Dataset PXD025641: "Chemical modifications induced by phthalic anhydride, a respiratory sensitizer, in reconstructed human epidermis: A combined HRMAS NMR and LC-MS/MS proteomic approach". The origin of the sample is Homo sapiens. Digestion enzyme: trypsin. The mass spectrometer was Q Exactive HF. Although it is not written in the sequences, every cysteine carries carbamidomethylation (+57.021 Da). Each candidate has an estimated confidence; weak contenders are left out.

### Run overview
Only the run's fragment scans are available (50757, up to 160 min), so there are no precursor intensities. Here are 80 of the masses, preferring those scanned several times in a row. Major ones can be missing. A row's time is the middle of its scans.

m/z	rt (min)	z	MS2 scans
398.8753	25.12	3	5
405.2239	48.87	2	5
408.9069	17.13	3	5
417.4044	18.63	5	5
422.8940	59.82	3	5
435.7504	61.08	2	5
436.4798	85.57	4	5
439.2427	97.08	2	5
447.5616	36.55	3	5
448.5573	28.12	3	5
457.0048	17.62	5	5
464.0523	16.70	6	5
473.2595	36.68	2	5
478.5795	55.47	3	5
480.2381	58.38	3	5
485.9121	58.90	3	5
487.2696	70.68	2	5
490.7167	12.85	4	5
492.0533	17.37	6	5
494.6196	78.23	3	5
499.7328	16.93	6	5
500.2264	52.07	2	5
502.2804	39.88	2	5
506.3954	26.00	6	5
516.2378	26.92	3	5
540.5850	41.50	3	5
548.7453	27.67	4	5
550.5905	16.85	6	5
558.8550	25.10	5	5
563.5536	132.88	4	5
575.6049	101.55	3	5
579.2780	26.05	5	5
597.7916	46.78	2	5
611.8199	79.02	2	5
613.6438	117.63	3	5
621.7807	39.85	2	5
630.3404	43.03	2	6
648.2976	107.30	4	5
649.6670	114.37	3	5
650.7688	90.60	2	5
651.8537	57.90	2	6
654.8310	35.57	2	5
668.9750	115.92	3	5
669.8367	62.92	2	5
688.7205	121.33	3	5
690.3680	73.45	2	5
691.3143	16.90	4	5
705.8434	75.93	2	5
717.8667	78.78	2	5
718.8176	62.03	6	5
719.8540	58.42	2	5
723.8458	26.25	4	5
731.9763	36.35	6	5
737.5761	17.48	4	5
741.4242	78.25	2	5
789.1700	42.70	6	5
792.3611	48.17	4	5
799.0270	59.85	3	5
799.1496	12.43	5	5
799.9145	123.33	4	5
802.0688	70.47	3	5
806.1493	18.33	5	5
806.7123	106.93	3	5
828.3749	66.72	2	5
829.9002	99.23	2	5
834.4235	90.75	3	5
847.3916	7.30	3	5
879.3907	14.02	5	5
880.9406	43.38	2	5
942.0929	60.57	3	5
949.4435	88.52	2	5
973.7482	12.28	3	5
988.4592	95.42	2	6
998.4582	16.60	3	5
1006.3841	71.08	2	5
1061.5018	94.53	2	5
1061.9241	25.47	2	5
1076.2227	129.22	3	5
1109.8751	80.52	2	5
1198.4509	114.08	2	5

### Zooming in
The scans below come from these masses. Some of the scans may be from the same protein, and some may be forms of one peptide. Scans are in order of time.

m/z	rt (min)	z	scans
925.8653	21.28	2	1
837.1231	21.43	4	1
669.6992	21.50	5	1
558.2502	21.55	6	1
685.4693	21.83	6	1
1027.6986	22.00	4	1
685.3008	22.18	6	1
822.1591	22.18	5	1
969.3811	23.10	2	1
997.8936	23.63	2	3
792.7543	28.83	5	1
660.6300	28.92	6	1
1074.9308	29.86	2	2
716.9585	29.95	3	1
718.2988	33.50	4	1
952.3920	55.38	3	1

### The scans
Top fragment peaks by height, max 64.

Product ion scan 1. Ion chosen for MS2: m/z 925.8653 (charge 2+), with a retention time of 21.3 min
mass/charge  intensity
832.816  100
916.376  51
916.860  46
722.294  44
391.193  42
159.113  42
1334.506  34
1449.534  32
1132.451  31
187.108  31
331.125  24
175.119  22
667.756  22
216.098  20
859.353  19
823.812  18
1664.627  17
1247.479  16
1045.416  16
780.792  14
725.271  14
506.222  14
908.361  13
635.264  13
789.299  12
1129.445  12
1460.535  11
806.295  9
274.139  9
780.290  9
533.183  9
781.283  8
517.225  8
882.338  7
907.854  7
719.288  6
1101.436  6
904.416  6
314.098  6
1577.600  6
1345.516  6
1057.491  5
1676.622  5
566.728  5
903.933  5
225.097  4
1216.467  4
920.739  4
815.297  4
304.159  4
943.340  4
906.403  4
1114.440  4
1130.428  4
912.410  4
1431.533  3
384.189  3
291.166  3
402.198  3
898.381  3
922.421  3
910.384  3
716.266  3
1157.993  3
Top hit: SVSQDSDSEGHSEDSER
Est. probability: 0.99
Protein: Filaggrin (FLG, P20930)
Peak assignments: 175.119 = y1; 304.159 = y2; 391.193 = y3; 506.222 = y4; 635.264 = y5; 722.294 = y6; 859.353 = y7; 916.376 = y8; 1045.416 = y9; 1132.451 = y10; 566.728 = y10²⁺; 1247.479 = y11; 1334.506 = y12; 667.756 = y12²⁺; 1449.534 = y13; 725.271 = y13²⁺; 1577.600 = y14; 789.299 = y14²⁺; 1664.627 = y15; 832.816 = y15²⁺; 187.108 = b2; 274.139 = b3; 402.198 = b4; 517.225 = b5; 719.288 = b7; 1129.445 = b11; 1216.467 = b12; 1345.516 = b13; 1460.535 = b14; 1676.622 = b16; 1114.440 = y10-H2O; 1431.533 = y13-H2O; 716.266 = y13-H2O²⁺; 780.290 = y14-H2O²⁺; 780.792 = y14-NH3²⁺; 823.812 = y15-H2O²⁺; 384.189 = b4-H2O; 159.113 = a2; 1101.436 = a11; 916.860 = precursor-H2O²⁺; 216.098 = SQ internal; 225.097 = HS internal; 331.125 = SQD internal

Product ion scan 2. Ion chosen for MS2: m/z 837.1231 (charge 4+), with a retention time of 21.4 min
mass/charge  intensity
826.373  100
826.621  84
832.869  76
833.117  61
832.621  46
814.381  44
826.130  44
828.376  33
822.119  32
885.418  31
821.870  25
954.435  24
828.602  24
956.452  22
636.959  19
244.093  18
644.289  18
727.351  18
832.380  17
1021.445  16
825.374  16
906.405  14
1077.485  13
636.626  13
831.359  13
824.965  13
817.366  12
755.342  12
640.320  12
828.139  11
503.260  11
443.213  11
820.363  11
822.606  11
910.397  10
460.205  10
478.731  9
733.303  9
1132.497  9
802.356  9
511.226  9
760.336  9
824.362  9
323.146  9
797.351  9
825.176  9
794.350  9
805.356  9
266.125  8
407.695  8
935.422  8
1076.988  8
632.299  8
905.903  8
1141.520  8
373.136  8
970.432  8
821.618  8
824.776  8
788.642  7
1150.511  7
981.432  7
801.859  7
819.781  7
Top hit: AGHGHSADSSRQSGTPHAETSSGGQAASSHEQAR with an M+2 precursor
Est. probability: 0.55
Other candidates: AGHGHSADSSRQ[+0.9840]SGTPHAETSSGGQAASSHEQAR with an M+1 precursor [0.30]
The extra dalton could be deamidation or an isotope peak.
Protein: Filaggrin (FLG, P20930)
Peak assignments (first sequence): 503.260 = y4; 640.320 = y5; 727.351 = y6; 814.381 = y7; 407.695 = y7²⁺; 885.418 = y8; 443.213 = y8²⁺; 956.452 = y9; 478.731 = y9²⁺; 801.859 = y16²⁺; 905.903 = y18²⁺; 954.435 = y19²⁺; 636.626 = y19³⁺; 1076.988 = y22²⁺; 266.125 = b3; 323.146 = b4; 460.205 = b5; 733.303 = b8; 820.363 = b26³⁺; 797.351 = y7-NH3; 828.376 = y17-H2O²⁺; 1132.497 = y23-NH3²⁺; 1021.445 = b21-NH3²⁺; 832.380 = precursor-NH3⁴⁺; 636.959 = y19³⁺+i; 802.356 = y16²⁺+i; 906.405 = y18²⁺+i; 1077.485 = y22²⁺+i

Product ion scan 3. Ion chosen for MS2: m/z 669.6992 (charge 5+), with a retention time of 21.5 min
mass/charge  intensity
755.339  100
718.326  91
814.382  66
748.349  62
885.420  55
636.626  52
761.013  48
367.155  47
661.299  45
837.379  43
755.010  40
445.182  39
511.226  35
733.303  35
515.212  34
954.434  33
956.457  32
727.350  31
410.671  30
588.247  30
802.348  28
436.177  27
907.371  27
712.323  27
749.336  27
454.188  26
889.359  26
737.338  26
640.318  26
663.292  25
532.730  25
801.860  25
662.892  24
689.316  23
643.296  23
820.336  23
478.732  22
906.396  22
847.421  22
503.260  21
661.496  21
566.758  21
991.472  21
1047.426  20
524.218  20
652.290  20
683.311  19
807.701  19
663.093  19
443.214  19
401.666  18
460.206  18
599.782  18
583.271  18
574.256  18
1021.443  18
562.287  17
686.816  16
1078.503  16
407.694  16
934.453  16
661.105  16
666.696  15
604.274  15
Top hit: AGHGHSADSSRQSGTPHAETSSGGQAASSHEQAR with an M+1 precursor
Est. probability: 0.60
Other candidates: AGHGHSADSSRQ[+0.9840]SGTPHAETSSGGQAASSHEQAR [0.35]
The extra dalton could be deamidation or an isotope peak.
Protein: Filaggrin (FLG, P20930)
Peak assignments (first sequence): 503.260 = y4; 640.318 = y5; 727.350 = y6; 814.382 = y7; 407.694 = y7²⁺; 885.420 = y8; 443.214 = y8²⁺; 956.457 = y9; 478.732 = y9²⁺; 599.782 = y12²⁺; 643.296 = y13²⁺; 686.816 = y14²⁺; 737.338 = y15²⁺; 801.860 = y16²⁺; 837.379 = y17²⁺; 604.274 = y18³⁺; 954.434 = y19²⁺; 636.626 = y19³⁺; 689.316 = y21³⁺; 718.326 = y22³⁺; 761.013 = y23³⁺; 460.206 = b5; 733.303 = b8; 367.155 = b8²⁺; 820.336 = b9; 410.671 = b9²⁺; 907.371 = b10; 454.188 = b10²⁺; 401.666 = b9-H2O²⁺; 889.359 = b10-H2O; 445.182 = b10-H2O²⁺; 1021.443 = b21-NH3²⁺

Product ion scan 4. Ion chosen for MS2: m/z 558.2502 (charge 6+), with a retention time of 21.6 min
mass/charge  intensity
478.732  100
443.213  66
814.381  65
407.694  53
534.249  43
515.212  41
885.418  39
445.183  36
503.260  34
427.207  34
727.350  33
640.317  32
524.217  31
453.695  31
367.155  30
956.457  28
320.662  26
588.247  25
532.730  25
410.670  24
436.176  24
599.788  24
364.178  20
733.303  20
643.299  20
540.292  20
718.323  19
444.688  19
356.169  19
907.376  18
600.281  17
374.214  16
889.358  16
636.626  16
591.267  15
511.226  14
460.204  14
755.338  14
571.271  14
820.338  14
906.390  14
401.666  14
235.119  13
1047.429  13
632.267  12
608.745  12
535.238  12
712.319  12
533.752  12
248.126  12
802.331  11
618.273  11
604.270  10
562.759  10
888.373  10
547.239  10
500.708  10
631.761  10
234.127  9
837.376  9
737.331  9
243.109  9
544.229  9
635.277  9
Top hit: AGHGHSADSSRQ[+0.9840]SGTPHAETSSGGQAASSHEQAR
Est. probability: 0.45
Other candidates: AGHGHSADSSRQSGTPHAETSSGGQAASSHEQAR with an M+1 precursor [0.45]
The extra dalton could be deamidation or an isotope peak.
Protein: Filaggrin (FLG, P20930)
Peak assignments (first sequence): 374.214 = y3; 503.260 = y4; 640.317 = y5; 320.662 = y5²⁺; 727.350 = y6; 364.178 = y6²⁺; 814.381 = y7; 407.694 = y7²⁺; 885.418 = y8; 443.213 = y8²⁺; 956.457 = y9; 478.732 = y9²⁺; 571.271 = y11²⁺; 599.788 = y12²⁺; 643.299 = y13²⁺; 737.331 = y15²⁺; 837.376 = y17²⁺; 604.270 = y18³⁺; 636.626 = y19³⁺; 718.323 = y22³⁺; 460.204 = b5; 547.239 = b6; 618.273 = b7; 733.303 = b8; 367.155 = b8²⁺; 820.338 = b9; 410.670 = b9²⁺; 533.752 = y10-H2O²⁺; 534.249 = y10-NH3²⁺; 562.759 = y11-NH3²⁺; 591.267 = y12-NH3²⁺; 802.331 = b9-H2O; 401.666 = b9-H2O²⁺; 889.358 = b10-H2O; 445.183 = b10-H2O²⁺; 588.247 = b12-NH3²⁺; 631.761 = b13-NH3²⁺; 235.119 = PH internal; 243.109 = GGQ internal; 632.267 = b13-NH3²⁺+i

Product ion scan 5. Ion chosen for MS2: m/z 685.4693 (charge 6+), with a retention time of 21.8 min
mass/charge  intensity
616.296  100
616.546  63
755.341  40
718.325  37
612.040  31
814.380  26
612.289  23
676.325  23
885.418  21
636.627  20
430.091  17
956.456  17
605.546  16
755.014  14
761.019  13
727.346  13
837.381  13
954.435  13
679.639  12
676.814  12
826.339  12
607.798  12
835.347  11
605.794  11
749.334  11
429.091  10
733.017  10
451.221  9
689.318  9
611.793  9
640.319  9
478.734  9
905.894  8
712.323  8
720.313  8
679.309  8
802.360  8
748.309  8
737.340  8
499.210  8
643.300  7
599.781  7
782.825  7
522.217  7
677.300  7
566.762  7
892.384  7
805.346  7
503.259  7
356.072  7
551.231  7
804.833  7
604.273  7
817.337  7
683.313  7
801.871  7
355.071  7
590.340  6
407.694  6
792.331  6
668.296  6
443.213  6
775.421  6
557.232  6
Top hit: SHHEDRAGHGHSADSSRQ[+0.9840]SGTPHAETSSGGQAASSHEQAR with an M+2 precursor
Est. probability: 0.50
Other candidates: SHHEDRAGHGHSADSSRQSGTPHAETSSGGQAASSHEQAR with an M+3 precursor [0.40]
The extra dalton could be deamidation or an isotope peak.
Protein: Filaggrin (FLG, P20930)
Peak assignments (first sequence): 503.259 = y4; 640.319 = y5; 727.346 = y6; 814.380 = y7; 407.694 = y7²⁺; 885.418 = y8; 443.213 = y8²⁺; 956.456 = y9; 478.734 = y9²⁺; 599.781 = y12²⁺; 643.300 = y13²⁺; 737.340 = y15²⁺; 801.871 = y16²⁺; 837.381 = y17²⁺; 604.273 = y18³⁺; 954.435 = y19²⁺; 636.627 = y19³⁺; 689.318 = y21³⁺; 718.325 = y22³⁺; 782.825 = b15-NH3²⁺; 826.339 = b16-NH3²⁺

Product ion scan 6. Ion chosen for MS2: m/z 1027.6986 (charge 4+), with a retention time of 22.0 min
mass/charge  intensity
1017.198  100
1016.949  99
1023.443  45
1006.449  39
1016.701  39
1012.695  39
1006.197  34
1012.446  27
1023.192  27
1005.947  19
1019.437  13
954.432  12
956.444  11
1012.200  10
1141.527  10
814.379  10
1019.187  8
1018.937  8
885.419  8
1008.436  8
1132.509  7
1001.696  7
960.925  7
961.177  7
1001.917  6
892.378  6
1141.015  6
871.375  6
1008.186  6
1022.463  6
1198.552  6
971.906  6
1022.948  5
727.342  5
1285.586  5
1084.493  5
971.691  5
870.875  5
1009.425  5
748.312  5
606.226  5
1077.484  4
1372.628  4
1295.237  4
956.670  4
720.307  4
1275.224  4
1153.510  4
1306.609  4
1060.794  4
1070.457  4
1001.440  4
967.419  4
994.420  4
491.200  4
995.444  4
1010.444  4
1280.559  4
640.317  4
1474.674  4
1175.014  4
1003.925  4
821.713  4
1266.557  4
Top hit: SHHEDRAGHGHSADSSRQSGTPHAETSSGGQAASSHEQAR with an M+3 precursor
Est. probability: 0.55
Other candidates: SHHEDRAGHGHSADSSRQ[+0.9840]SGTPHAETSSGGQAASSHEQAR with an M+2 precursor [0.30]
The extra dalton could be deamidation or an isotope peak.
Protein: Filaggrin (FLG, P20930)
Peak assignments (first sequence): 640.317 = y5; 727.342 = y6; 814.379 = y7; 885.419 = y8; 956.444 = y9; 1084.493 = y10; 1141.527 = y11; 1198.552 = y12; 1285.586 = y13; 1372.628 = y14; 954.432 = y19²⁺; 1141.015 = y23²⁺; 491.200 = b4; 606.226 = b5; 1132.509 = y23-NH3²⁺; 1009.425 = b9-H2O; 1022.463 = precursor-H2O⁴⁺

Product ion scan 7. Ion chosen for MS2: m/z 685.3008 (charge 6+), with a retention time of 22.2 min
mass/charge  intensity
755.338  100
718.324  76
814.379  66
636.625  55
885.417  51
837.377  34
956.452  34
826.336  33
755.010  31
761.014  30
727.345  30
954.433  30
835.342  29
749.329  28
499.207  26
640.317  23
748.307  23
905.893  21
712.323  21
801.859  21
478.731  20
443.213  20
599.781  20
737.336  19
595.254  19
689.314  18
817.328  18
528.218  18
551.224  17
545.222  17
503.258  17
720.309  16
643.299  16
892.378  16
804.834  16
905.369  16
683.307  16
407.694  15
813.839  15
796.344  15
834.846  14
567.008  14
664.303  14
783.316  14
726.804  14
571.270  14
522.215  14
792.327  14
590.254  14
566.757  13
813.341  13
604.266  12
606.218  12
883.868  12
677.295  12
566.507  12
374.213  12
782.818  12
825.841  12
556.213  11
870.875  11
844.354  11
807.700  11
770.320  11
Top hit: SHHEDRAGHGHSADSSRQSGTPHAETSSGGQAASSHEQAR with an M+2 precursor
Est. probability: 0.45
Other candidates: SHHEDRAGHGHSADSSRQ[+0.9840]SGTPHAETSSGGQAASSHEQAR with an M+1 precursor [0.45]
The extra dalton could be deamidation or an isotope peak.
Protein: Filaggrin (FLG, P20930)
Peak assignments (first sequence): 374.213 = y3; 503.258 = y4; 640.317 = y5; 727.345 = y6; 814.379 = y7; 407.694 = y7²⁺; 885.417 = y8; 443.213 = y8²⁺; 956.452 = y9; 478.731 = y9²⁺; 571.270 = y11²⁺; 599.781 = y12²⁺; 643.299 = y13²⁺; 737.336 = y15²⁺; 801.859 = y16²⁺; 837.377 = y17²⁺; 954.433 = y19²⁺; 636.625 = y19³⁺; 689.314 = y21³⁺; 718.324 = y22³⁺; 761.014 = y23³⁺; 834.846 = b16²⁺; 782.818 = b15-NH3²⁺; 825.841 = b16-H2O²⁺; 826.336 = b16-NH3²⁺; 783.316 = b15-NH3²⁺+i; 835.342 = b16²⁺+i

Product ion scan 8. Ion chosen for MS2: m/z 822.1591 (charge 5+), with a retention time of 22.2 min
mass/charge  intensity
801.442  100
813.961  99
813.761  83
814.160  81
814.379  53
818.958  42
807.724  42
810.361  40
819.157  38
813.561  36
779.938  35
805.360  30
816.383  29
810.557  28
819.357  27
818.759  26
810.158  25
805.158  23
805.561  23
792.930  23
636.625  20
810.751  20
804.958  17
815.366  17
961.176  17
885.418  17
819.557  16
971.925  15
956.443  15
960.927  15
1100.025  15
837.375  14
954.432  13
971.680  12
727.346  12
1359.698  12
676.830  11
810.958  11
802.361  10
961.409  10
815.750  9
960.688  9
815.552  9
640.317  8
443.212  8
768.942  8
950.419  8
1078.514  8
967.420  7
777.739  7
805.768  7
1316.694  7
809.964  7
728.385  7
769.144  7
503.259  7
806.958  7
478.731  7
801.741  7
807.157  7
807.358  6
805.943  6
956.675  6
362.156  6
Top hit: SHHEDRAGHGHSADSSRQSGTPHAETSSGGQAASSHEQAR with an M+2 precursor
Est. probability: 0.30
Other candidates: SHHEDRAGHGHSADSSRQ[+0.9840]SGTPHAETSSGGQAASSHEQAR with an M+1 precursor [0.25]
The extra dalton could be deamidation or an isotope peak.
Protein: Filaggrin (FLG, P20930), if the peptide is right
Peak assignments (first sequence): 503.259 = y4; 640.317 = y5; 727.346 = y6; 814.379 = y7; 885.418 = y8; 443.212 = y8²⁺; 956.443 = y9; 478.731 = y9²⁺; 837.375 = y17²⁺; 954.432 = y19²⁺; 636.625 = y19³⁺; 362.156 = b3

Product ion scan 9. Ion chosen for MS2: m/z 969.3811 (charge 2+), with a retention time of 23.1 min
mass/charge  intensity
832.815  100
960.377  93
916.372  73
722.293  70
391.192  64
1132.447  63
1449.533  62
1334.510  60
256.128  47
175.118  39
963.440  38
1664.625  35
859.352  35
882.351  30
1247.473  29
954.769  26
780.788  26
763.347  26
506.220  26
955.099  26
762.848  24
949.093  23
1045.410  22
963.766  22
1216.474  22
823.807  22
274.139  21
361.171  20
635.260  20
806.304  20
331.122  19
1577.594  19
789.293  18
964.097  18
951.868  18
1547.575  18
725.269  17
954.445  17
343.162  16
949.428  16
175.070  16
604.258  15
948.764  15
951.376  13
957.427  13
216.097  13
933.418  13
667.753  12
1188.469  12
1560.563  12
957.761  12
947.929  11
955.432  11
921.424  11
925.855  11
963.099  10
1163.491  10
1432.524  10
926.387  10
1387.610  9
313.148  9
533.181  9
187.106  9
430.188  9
Relative to scan 1, the neutral mass is about 87.03 Da heavier. Recurring here: scan 1's y12, y12²⁺, y13, y13²⁺, y14, y14²⁺, y15 and y15²⁺. Shifted by that mass: scan 1's b2 to 274.139 (b3 here), b3 to 361.171 (b4 here), b5 to 604.258 (b6 here), b7 to 806.304 (b8 here), b11 to 1216.474 (b12 here).
Top hit: SSVSQDSDSEGHSEDSER
Est. probability: 0.99
Protein: Filaggrin (FLG, P20930)
Peak assignments: 175.118 = y1; 391.192 = y3; 506.220 = y4; 635.260 = y5; 722.293 = y6; 859.352 = y7; 916.372 = y8; 1045.410 = y9; 1132.447 = y10; 1247.473 = y11; 1334.510 = y12; 667.753 = y12²⁺; 1449.533 = y13; 725.269 = y13²⁺; 1577.594 = y14; 789.293 = y14²⁺; 1664.625 = y15; 832.815 = y15²⁺; 882.351 = y16²⁺; 925.855 = y17²⁺; 175.070 = b2; 274.139 = b3; 361.171 = b4; 604.258 = b6; 806.304 = b8; 1216.474 = b12; 1432.524 = b14; 1547.575 = b15; 1560.563 = y14-NH3; 780.788 = y14-NH3²⁺; 823.807 = y15-H2O²⁺; 256.128 = b3-H2O; 343.162 = b4-H2O; 1188.469 = a12; 960.377 = precursor-H2O²⁺; 187.106 = SV internal; 216.097 = SQ internal; 331.122 = SQD internal

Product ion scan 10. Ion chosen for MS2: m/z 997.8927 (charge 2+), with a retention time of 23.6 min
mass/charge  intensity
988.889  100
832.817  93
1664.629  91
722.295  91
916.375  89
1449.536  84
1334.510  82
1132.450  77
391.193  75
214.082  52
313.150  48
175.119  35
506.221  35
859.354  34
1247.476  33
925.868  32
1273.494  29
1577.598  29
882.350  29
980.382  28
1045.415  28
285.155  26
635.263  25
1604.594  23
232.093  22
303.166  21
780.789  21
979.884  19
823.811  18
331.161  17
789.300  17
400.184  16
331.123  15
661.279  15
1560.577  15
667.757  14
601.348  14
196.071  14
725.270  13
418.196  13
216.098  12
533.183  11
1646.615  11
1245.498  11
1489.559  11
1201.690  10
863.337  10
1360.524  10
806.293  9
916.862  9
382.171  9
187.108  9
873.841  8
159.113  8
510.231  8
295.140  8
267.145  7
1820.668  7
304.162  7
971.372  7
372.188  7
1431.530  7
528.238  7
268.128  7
Against scan 9, the neutral mass is about 57.02 Da heavier. The peaks in common include that scan's y13, y13²⁺, y14, y14²⁺, y15, y15²⁺, y16²⁺ and y17²⁺. Shifted by that mass: scan 9's b2 to 232.093 (b3 here), b3 to 331.161 (b4 here), b4 to 418.196 (b5 here), b6 to 661.279 (b7 here), b8 to 863.337 (b9 here).
Top hit: GSSVSQDSDSEGHSEDSER
Est. probability: 0.99
Protein: Filaggrin (FLG, P20930)
Peak assignments: 175.119 = y1; 304.162 = y2; 391.193 = y3; 506.221 = y4; 635.263 = y5; 722.295 = y6; 859.354 = y7; 916.375 = y8; 1045.415 = y9; 1132.450 = y10; 1247.476 = y11; 1334.510 = y12; 667.757 = y12²⁺; 1449.536 = y13; 725.270 = y13²⁺; 1577.598 = y14; 789.300 = y14²⁺; 1664.629 = y15; 832.817 = y15²⁺; 882.350 = y16²⁺; 925.868 = y17²⁺; 232.093 = b3; 331.161 = b4; 418.196 = b5; 661.279 = b7; 863.337 = b9; 1273.494 = b13; 1360.524 = b14; 1489.559 = b15; 1604.594 = b16; 1820.668 = b18; 1431.530 = y13-H2O; 1560.577 = y14-NH3; 780.789 = y14-NH3²⁺; 1646.615 = y15-H2O; 823.811 = y15-H2O²⁺; 873.841 = y16-NH3²⁺; 916.862 = y17-H2O²⁺; 214.082 = b3-H2O; 313.150 = b4-H2O; 400.184 = b5-H2O; 528.238 = b6-H2O; 303.166 = a4; 1245.498 = a13; 988.889 = precursor-H2O²⁺; 159.113 = SV-CO internal; 187.108 = SV internal; 216.098 = SQ internal; 331.123 = SQD internal

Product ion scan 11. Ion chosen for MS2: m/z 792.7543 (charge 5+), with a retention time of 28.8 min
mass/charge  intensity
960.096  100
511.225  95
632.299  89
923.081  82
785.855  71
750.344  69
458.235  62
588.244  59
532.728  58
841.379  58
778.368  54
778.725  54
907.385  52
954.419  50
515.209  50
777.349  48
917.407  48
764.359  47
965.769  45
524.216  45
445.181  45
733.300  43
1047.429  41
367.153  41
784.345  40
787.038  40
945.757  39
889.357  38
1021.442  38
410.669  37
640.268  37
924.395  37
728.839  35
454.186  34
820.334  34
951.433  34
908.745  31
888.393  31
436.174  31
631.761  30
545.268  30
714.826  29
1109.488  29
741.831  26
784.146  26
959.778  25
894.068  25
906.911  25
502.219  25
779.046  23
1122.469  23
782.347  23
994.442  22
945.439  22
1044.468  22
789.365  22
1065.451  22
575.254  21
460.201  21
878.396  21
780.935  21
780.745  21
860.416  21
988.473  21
Top hit: AGHGHSADSSRQSGTPHAETSSGGQAASSHEQ[+0.9840]ARSSPGER with an M+2 precursor
Est. probability: 0.90
Protein: Filaggrin (FLG, P20930)
Peak assignments: 458.235 = y4; 545.268 = y5; 632.299 = y6; 988.473 = y9; 714.826 = y13²⁺; 750.344 = y14²⁺; 785.855 = y15²⁺; 878.396 = y17²⁺; 906.911 = y18²⁺; 1044.468 = y21²⁺; 841.379 = y25³⁺; 894.068 = y27³⁺; 923.081 = y28³⁺; 965.769 = y29³⁺; 460.201 = b5; 733.300 = b8; 367.153 = b8²⁺; 820.334 = b9; 410.669 = b9²⁺; 454.186 = b10²⁺; 1109.488 = b34³⁺; 741.831 = y14-NH3²⁺; 777.349 = y15-NH3²⁺; 889.357 = b10-H2O; 445.181 = b10-H2O²⁺; 1021.442 = b21-NH3²⁺

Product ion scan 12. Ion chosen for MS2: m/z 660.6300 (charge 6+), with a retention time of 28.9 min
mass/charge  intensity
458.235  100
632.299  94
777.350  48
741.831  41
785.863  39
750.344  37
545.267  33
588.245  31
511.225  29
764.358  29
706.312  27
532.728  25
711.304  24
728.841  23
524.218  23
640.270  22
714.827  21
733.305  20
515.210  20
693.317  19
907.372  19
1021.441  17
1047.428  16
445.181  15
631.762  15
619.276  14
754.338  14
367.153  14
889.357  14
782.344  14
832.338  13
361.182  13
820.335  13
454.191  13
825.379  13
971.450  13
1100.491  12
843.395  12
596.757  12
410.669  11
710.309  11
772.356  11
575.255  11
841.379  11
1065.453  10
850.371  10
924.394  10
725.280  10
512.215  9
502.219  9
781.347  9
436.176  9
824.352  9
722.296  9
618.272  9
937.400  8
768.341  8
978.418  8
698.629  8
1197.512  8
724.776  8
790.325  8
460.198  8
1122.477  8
Top hit: AGHGHSADSSRQSGTPHAETSSGGQAASSHEQ[+0.9840]ARSSPGER with an M+1 precursor
Est. probability: 0.90
Protein: Filaggrin (FLG, P20930)
Peak assignments: 361.182 = y3; 458.235 = y4; 545.267 = y5; 632.299 = y6; 714.827 = y13²⁺; 750.344 = y14²⁺; 785.863 = y15²⁺; 841.379 = y25³⁺; 618.272 = b7; 733.305 = b8; 367.153 = b8²⁺; 820.335 = b9; 410.669 = b9²⁺; 907.372 = b10; 454.191 = b10²⁺; 971.450 = y9-NH3; 1100.491 = y10-NH3; 619.276 = y11-NH3²⁺; 706.312 = y13-NH3²⁺; 741.831 = y14-NH3²⁺; 777.350 = y15-NH3²⁺; 889.357 = b10-H2O; 445.181 = b10-H2O²⁺; 710.309 = b15-NH3²⁺; 1021.441 = b21-NH3²⁺

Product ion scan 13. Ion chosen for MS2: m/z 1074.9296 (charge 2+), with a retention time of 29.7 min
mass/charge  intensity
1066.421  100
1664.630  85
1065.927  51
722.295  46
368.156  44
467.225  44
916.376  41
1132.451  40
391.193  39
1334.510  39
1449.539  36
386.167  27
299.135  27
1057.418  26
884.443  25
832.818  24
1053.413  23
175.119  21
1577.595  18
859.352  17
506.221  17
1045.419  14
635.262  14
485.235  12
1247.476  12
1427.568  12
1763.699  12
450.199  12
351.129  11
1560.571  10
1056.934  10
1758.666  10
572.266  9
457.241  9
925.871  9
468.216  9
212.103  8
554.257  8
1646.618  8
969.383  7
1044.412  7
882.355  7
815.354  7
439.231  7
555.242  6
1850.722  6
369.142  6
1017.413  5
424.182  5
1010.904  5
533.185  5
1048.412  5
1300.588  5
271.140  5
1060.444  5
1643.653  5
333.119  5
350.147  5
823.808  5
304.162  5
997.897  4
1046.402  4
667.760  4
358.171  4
Against scan 10, the neutral mass is about 154.07 Da heavier. The peaks in common include scan 10's y12, y12²⁺, y13, y14, y15, y15²⁺, y16²⁺ and y17²⁺. Shifted by that mass: that scan's b3 to 386.167 (b4 here), b4 to 485.235 (b5 here), b5 to 572.266 (b6 here), b7 to 815.354 (b8 here), b9 to 1017.413 (b10 here).
Top hit: [+26.0157]-QGSSVSQDSDSEGHSEDSER
Est. probability: 0.85
Protein: Filaggrin (FLG, P20930)
Peak assignments: 175.119 = y1; 304.162 = y2; 391.193 = y3; 506.221 = y4; 635.262 = y5; 722.295 = y6; 859.352 = y7; 916.376 = y8; 1045.419 = y9; 1132.451 = y10; 1247.476 = y11; 1334.510 = y12; 667.760 = y12²⁺; 1449.539 = y13; 1577.595 = y14; 1664.630 = y15; 832.818 = y15²⁺; 1763.699 = y16; 882.355 = y16²⁺; 1850.722 = y17; 925.871 = y17²⁺; 969.383 = y18²⁺; 997.897 = y19²⁺; 212.103 = b2; 299.135 = b3; 386.167 = b4; 485.235 = b5; 572.266 = b6; 815.354 = b8; 1017.413 = b10; 1427.568 = b14; 1643.653 = b16; 1758.666 = b17; 1560.571 = y14-NH3; 1646.618 = y15-H2O; 823.808 = y15-H2O²⁺; 368.156 = b4-H2O; 369.142 = b4-NH3; 467.225 = b5-H2O; 554.257 = b6-H2O; 555.242 = b6-NH3; 271.140 = a3; 358.171 = a4; 457.241 = a5; 1065.927 = precursor-H2O²⁺; 1066.421 = precursor-NH3²⁺

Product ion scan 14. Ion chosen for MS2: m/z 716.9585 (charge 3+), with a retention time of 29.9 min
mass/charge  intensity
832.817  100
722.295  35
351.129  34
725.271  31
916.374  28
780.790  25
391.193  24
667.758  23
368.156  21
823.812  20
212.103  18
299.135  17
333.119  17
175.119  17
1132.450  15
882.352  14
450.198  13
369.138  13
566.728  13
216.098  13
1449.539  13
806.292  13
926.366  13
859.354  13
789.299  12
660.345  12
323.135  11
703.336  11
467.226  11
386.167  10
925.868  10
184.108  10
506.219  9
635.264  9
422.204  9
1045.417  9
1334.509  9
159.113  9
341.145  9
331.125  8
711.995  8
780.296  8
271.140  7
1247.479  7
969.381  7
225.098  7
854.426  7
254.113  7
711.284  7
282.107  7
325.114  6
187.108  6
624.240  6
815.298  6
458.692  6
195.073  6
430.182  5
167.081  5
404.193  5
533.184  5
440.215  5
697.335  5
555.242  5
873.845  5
Same neutral mass as scan 13, in a different charge state and at about the same time. The peaks in common include scan 13's y11, y12, y12²⁺, y13, y15²⁺, y16²⁺, y17²⁺ and y18²⁺.
Top hit: [+26.0157]-QGSSVSQDSDSEGHSEDSER
Est. probability: 0.90
Protein: Filaggrin (FLG, P20930)
Peak assignments: 175.119 = y1; 391.193 = y3; 506.219 = y4; 635.264 = y5; 722.295 = y6; 859.354 = y7; 430.182 = y7²⁺; 916.374 = y8; 458.692 = y8²⁺; 1045.417 = y9; 1132.450 = y10; 566.728 = y10²⁺; 1247.479 = y11; 624.240 = y11²⁺; 1334.509 = y12; 667.758 = y12²⁺; 1449.539 = y13; 725.271 = y13²⁺; 789.299 = y14²⁺; 832.817 = y15²⁺; 882.352 = y16²⁺; 925.868 = y17²⁺; 969.381 = y18²⁺; 212.103 = b2; 299.135 = b3; 386.167 = b4; 780.296 = y14-H2O²⁺; 780.790 = y14-NH3²⁺; 823.812 = y15-H2O²⁺; 873.845 = y16-NH3²⁺; 282.107 = b3-NH3; 368.156 = b4-H2O; 369.138 = b4-NH3; 467.226 = b5-H2O; 555.242 = b6-NH3; 184.108 = a2; 271.140 = a3; 711.284 = precursor-NH3³⁺; 159.113 = SV-CO internal; 187.108 = SV internal; 216.098 = SQ internal; 225.098 = HS internal; 331.125 = SQD internal; 926.366 = y17²⁺+i

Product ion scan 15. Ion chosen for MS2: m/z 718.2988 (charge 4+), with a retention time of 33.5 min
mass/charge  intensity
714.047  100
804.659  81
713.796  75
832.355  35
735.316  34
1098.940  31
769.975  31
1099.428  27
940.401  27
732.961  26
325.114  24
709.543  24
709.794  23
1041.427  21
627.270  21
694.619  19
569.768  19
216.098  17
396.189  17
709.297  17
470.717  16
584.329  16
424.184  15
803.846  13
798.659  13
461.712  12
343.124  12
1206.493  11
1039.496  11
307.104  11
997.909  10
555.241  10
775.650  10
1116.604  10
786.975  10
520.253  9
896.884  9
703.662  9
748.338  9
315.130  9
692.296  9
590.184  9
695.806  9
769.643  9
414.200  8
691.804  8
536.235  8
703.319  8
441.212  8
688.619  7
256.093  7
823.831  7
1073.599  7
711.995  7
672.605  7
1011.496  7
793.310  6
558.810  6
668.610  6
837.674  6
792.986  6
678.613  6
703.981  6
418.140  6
Top hit: QGSSVSQDSDSEGHSEDSERW[+15.9949]SGSASR
Est. probability: 0.65
Protein: Filaggrin (FLG, P20930), if the peptide is right
Peak assignments: 569.768 = y10²⁺; 691.804 = y12²⁺; 735.316 = y13²⁺; 803.846 = y14²⁺; 536.235 = y14³⁺; 832.355 = y15²⁺; 555.241 = y15³⁺; 896.884 = y16²⁺; 940.401 = y17²⁺; 997.909 = y18²⁺; 1041.427 = y19²⁺; 694.619 = y19³⁺; 1098.940 = y20²⁺; 732.961 = y20³⁺; 775.650 = y21³⁺; 1206.493 = y22²⁺; 804.659 = y22³⁺; 837.674 = y23³⁺; 769.643 = b21³⁺; 798.659 = b22³⁺; 748.338 = y7-H2O; 256.093 = b3-NH3; 343.124 = b4-NH3; 441.212 = b5-H2O; 713.796 = precursor-H2O⁴⁺; 714.047 = precursor-NH3⁴⁺; 216.098 = SQ internal

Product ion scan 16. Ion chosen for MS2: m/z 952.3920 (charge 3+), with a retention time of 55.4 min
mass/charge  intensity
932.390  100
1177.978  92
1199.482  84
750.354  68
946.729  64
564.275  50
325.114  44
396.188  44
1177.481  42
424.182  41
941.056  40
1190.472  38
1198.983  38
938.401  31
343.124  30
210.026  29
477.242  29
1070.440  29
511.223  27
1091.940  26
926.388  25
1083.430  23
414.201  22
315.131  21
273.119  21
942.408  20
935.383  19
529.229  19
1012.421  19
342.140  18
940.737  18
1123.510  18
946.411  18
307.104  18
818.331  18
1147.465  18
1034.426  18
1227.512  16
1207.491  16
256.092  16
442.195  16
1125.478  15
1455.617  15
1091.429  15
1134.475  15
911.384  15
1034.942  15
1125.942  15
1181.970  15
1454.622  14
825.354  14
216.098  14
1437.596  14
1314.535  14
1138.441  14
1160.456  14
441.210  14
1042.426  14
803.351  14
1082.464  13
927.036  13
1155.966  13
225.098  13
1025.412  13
Top hit: QGSSVSQDSDSEGHSEDSER[+0.9840]WSGSASR
Est. probability: 0.40
Protein: Filaggrin (FLG, P20930), if the peptide is right
Peak assignments: 477.242 = y5; 564.275 = y6; 750.354 = y7; 1123.510 = y10; 1454.622 = y13; 1091.429 = y20²⁺; 1198.983 = y22²⁺; 273.119 = b3; 1207.491 = b12; 1437.596 = y13-NH3; 1025.412 = y19-NH3²⁺; 1190.472 = y22-NH3²⁺; 256.092 = b3-NH3; 342.140 = b4-H2O; 343.124 = b4-NH3; 441.210 = b5-H2O; 442.195 = b5-NH3; 529.229 = b6-NH3; 946.729 = precursor-NH3³⁺; 216.098 = GSA internal; 1091.940 = y20²⁺+i; 1199.482 = y22²⁺+i; 1455.617 = y13+i

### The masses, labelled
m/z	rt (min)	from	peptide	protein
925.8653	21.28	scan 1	SVSQDSDSEGHSEDSER	FLG
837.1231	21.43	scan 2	AGHGHSADSSRQSGTPHAETSSGGQAASSHEQAR with an M+2 precursor (uncertain)	FLG
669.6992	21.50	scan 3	AGHGHSADSSRQSGTPHAETSSGGQAASSHEQAR with an M+1 precursor (uncertain)	FLG
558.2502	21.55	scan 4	AGHGHSADSSRQ[+0.9840]SGTPHAETSSGGQAASSHEQAR (uncertain)	FLG
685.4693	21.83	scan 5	SHHEDRAGHGHSADSSRQ[+0.9840]SGTPHAETSSGGQAASSHEQAR with an M+2 precursor (uncertain)	FLG
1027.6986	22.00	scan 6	SHHEDRAGHGHSADSSRQSGTPHAETSSGGQAASSHEQAR with an M+3 precursor (uncertain)	FLG
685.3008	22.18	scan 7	SHHEDRAGHGHSADSSRQSGTPHAETSSGGQAASSHEQAR with an M+2 precursor (uncertain)	FLG
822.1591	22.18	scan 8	SHHEDRAGHGHSADSSRQSGTPHAETSSGGQAASSHEQAR with an M+2 precursor (only a guess)	FLG, if the peptide is right
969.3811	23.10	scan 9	SSVSQDSDSEGHSEDSER	FLG
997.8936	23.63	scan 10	GSSVSQDSDSEGHSEDSER	FLG
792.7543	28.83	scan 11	AGHGHSADSSRQSGTPHAETSSGGQAASSHEQ[+0.9840]ARSSPGER with an M+2 precursor	FLG
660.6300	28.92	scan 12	AGHGHSADSSRQSGTPHAETSSGGQAASSHEQ[+0.9840]ARSSPGER with an M+1 precursor	FLG
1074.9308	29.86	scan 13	[+26.0157]-QGSSVSQDSDSEGHSEDSER	FLG
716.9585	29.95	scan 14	[+26.0157]-QGSSVSQDSDSEGHSEDSER	FLG
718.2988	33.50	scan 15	QGSSVSQDSDSEGHSEDSERW[+15.9949]SGSASR (uncertain)	FLG, if the peptide is right
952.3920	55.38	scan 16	QGSSVSQDSDSEGHSEDSER[+0.9840]WSGSASR (only a guess)	FLG, if the peptide is right

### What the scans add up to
- Scans 1, 2, 3, 4, 5, 6, 7, 9, 10, 11, 12, 13 and 14: 7 peptides of Filaggrin (FLG, P20930). These scans cover residues 942-961 and 987-1032 of its 4061 residues. Scans 8, 15 and 16 may belong here too.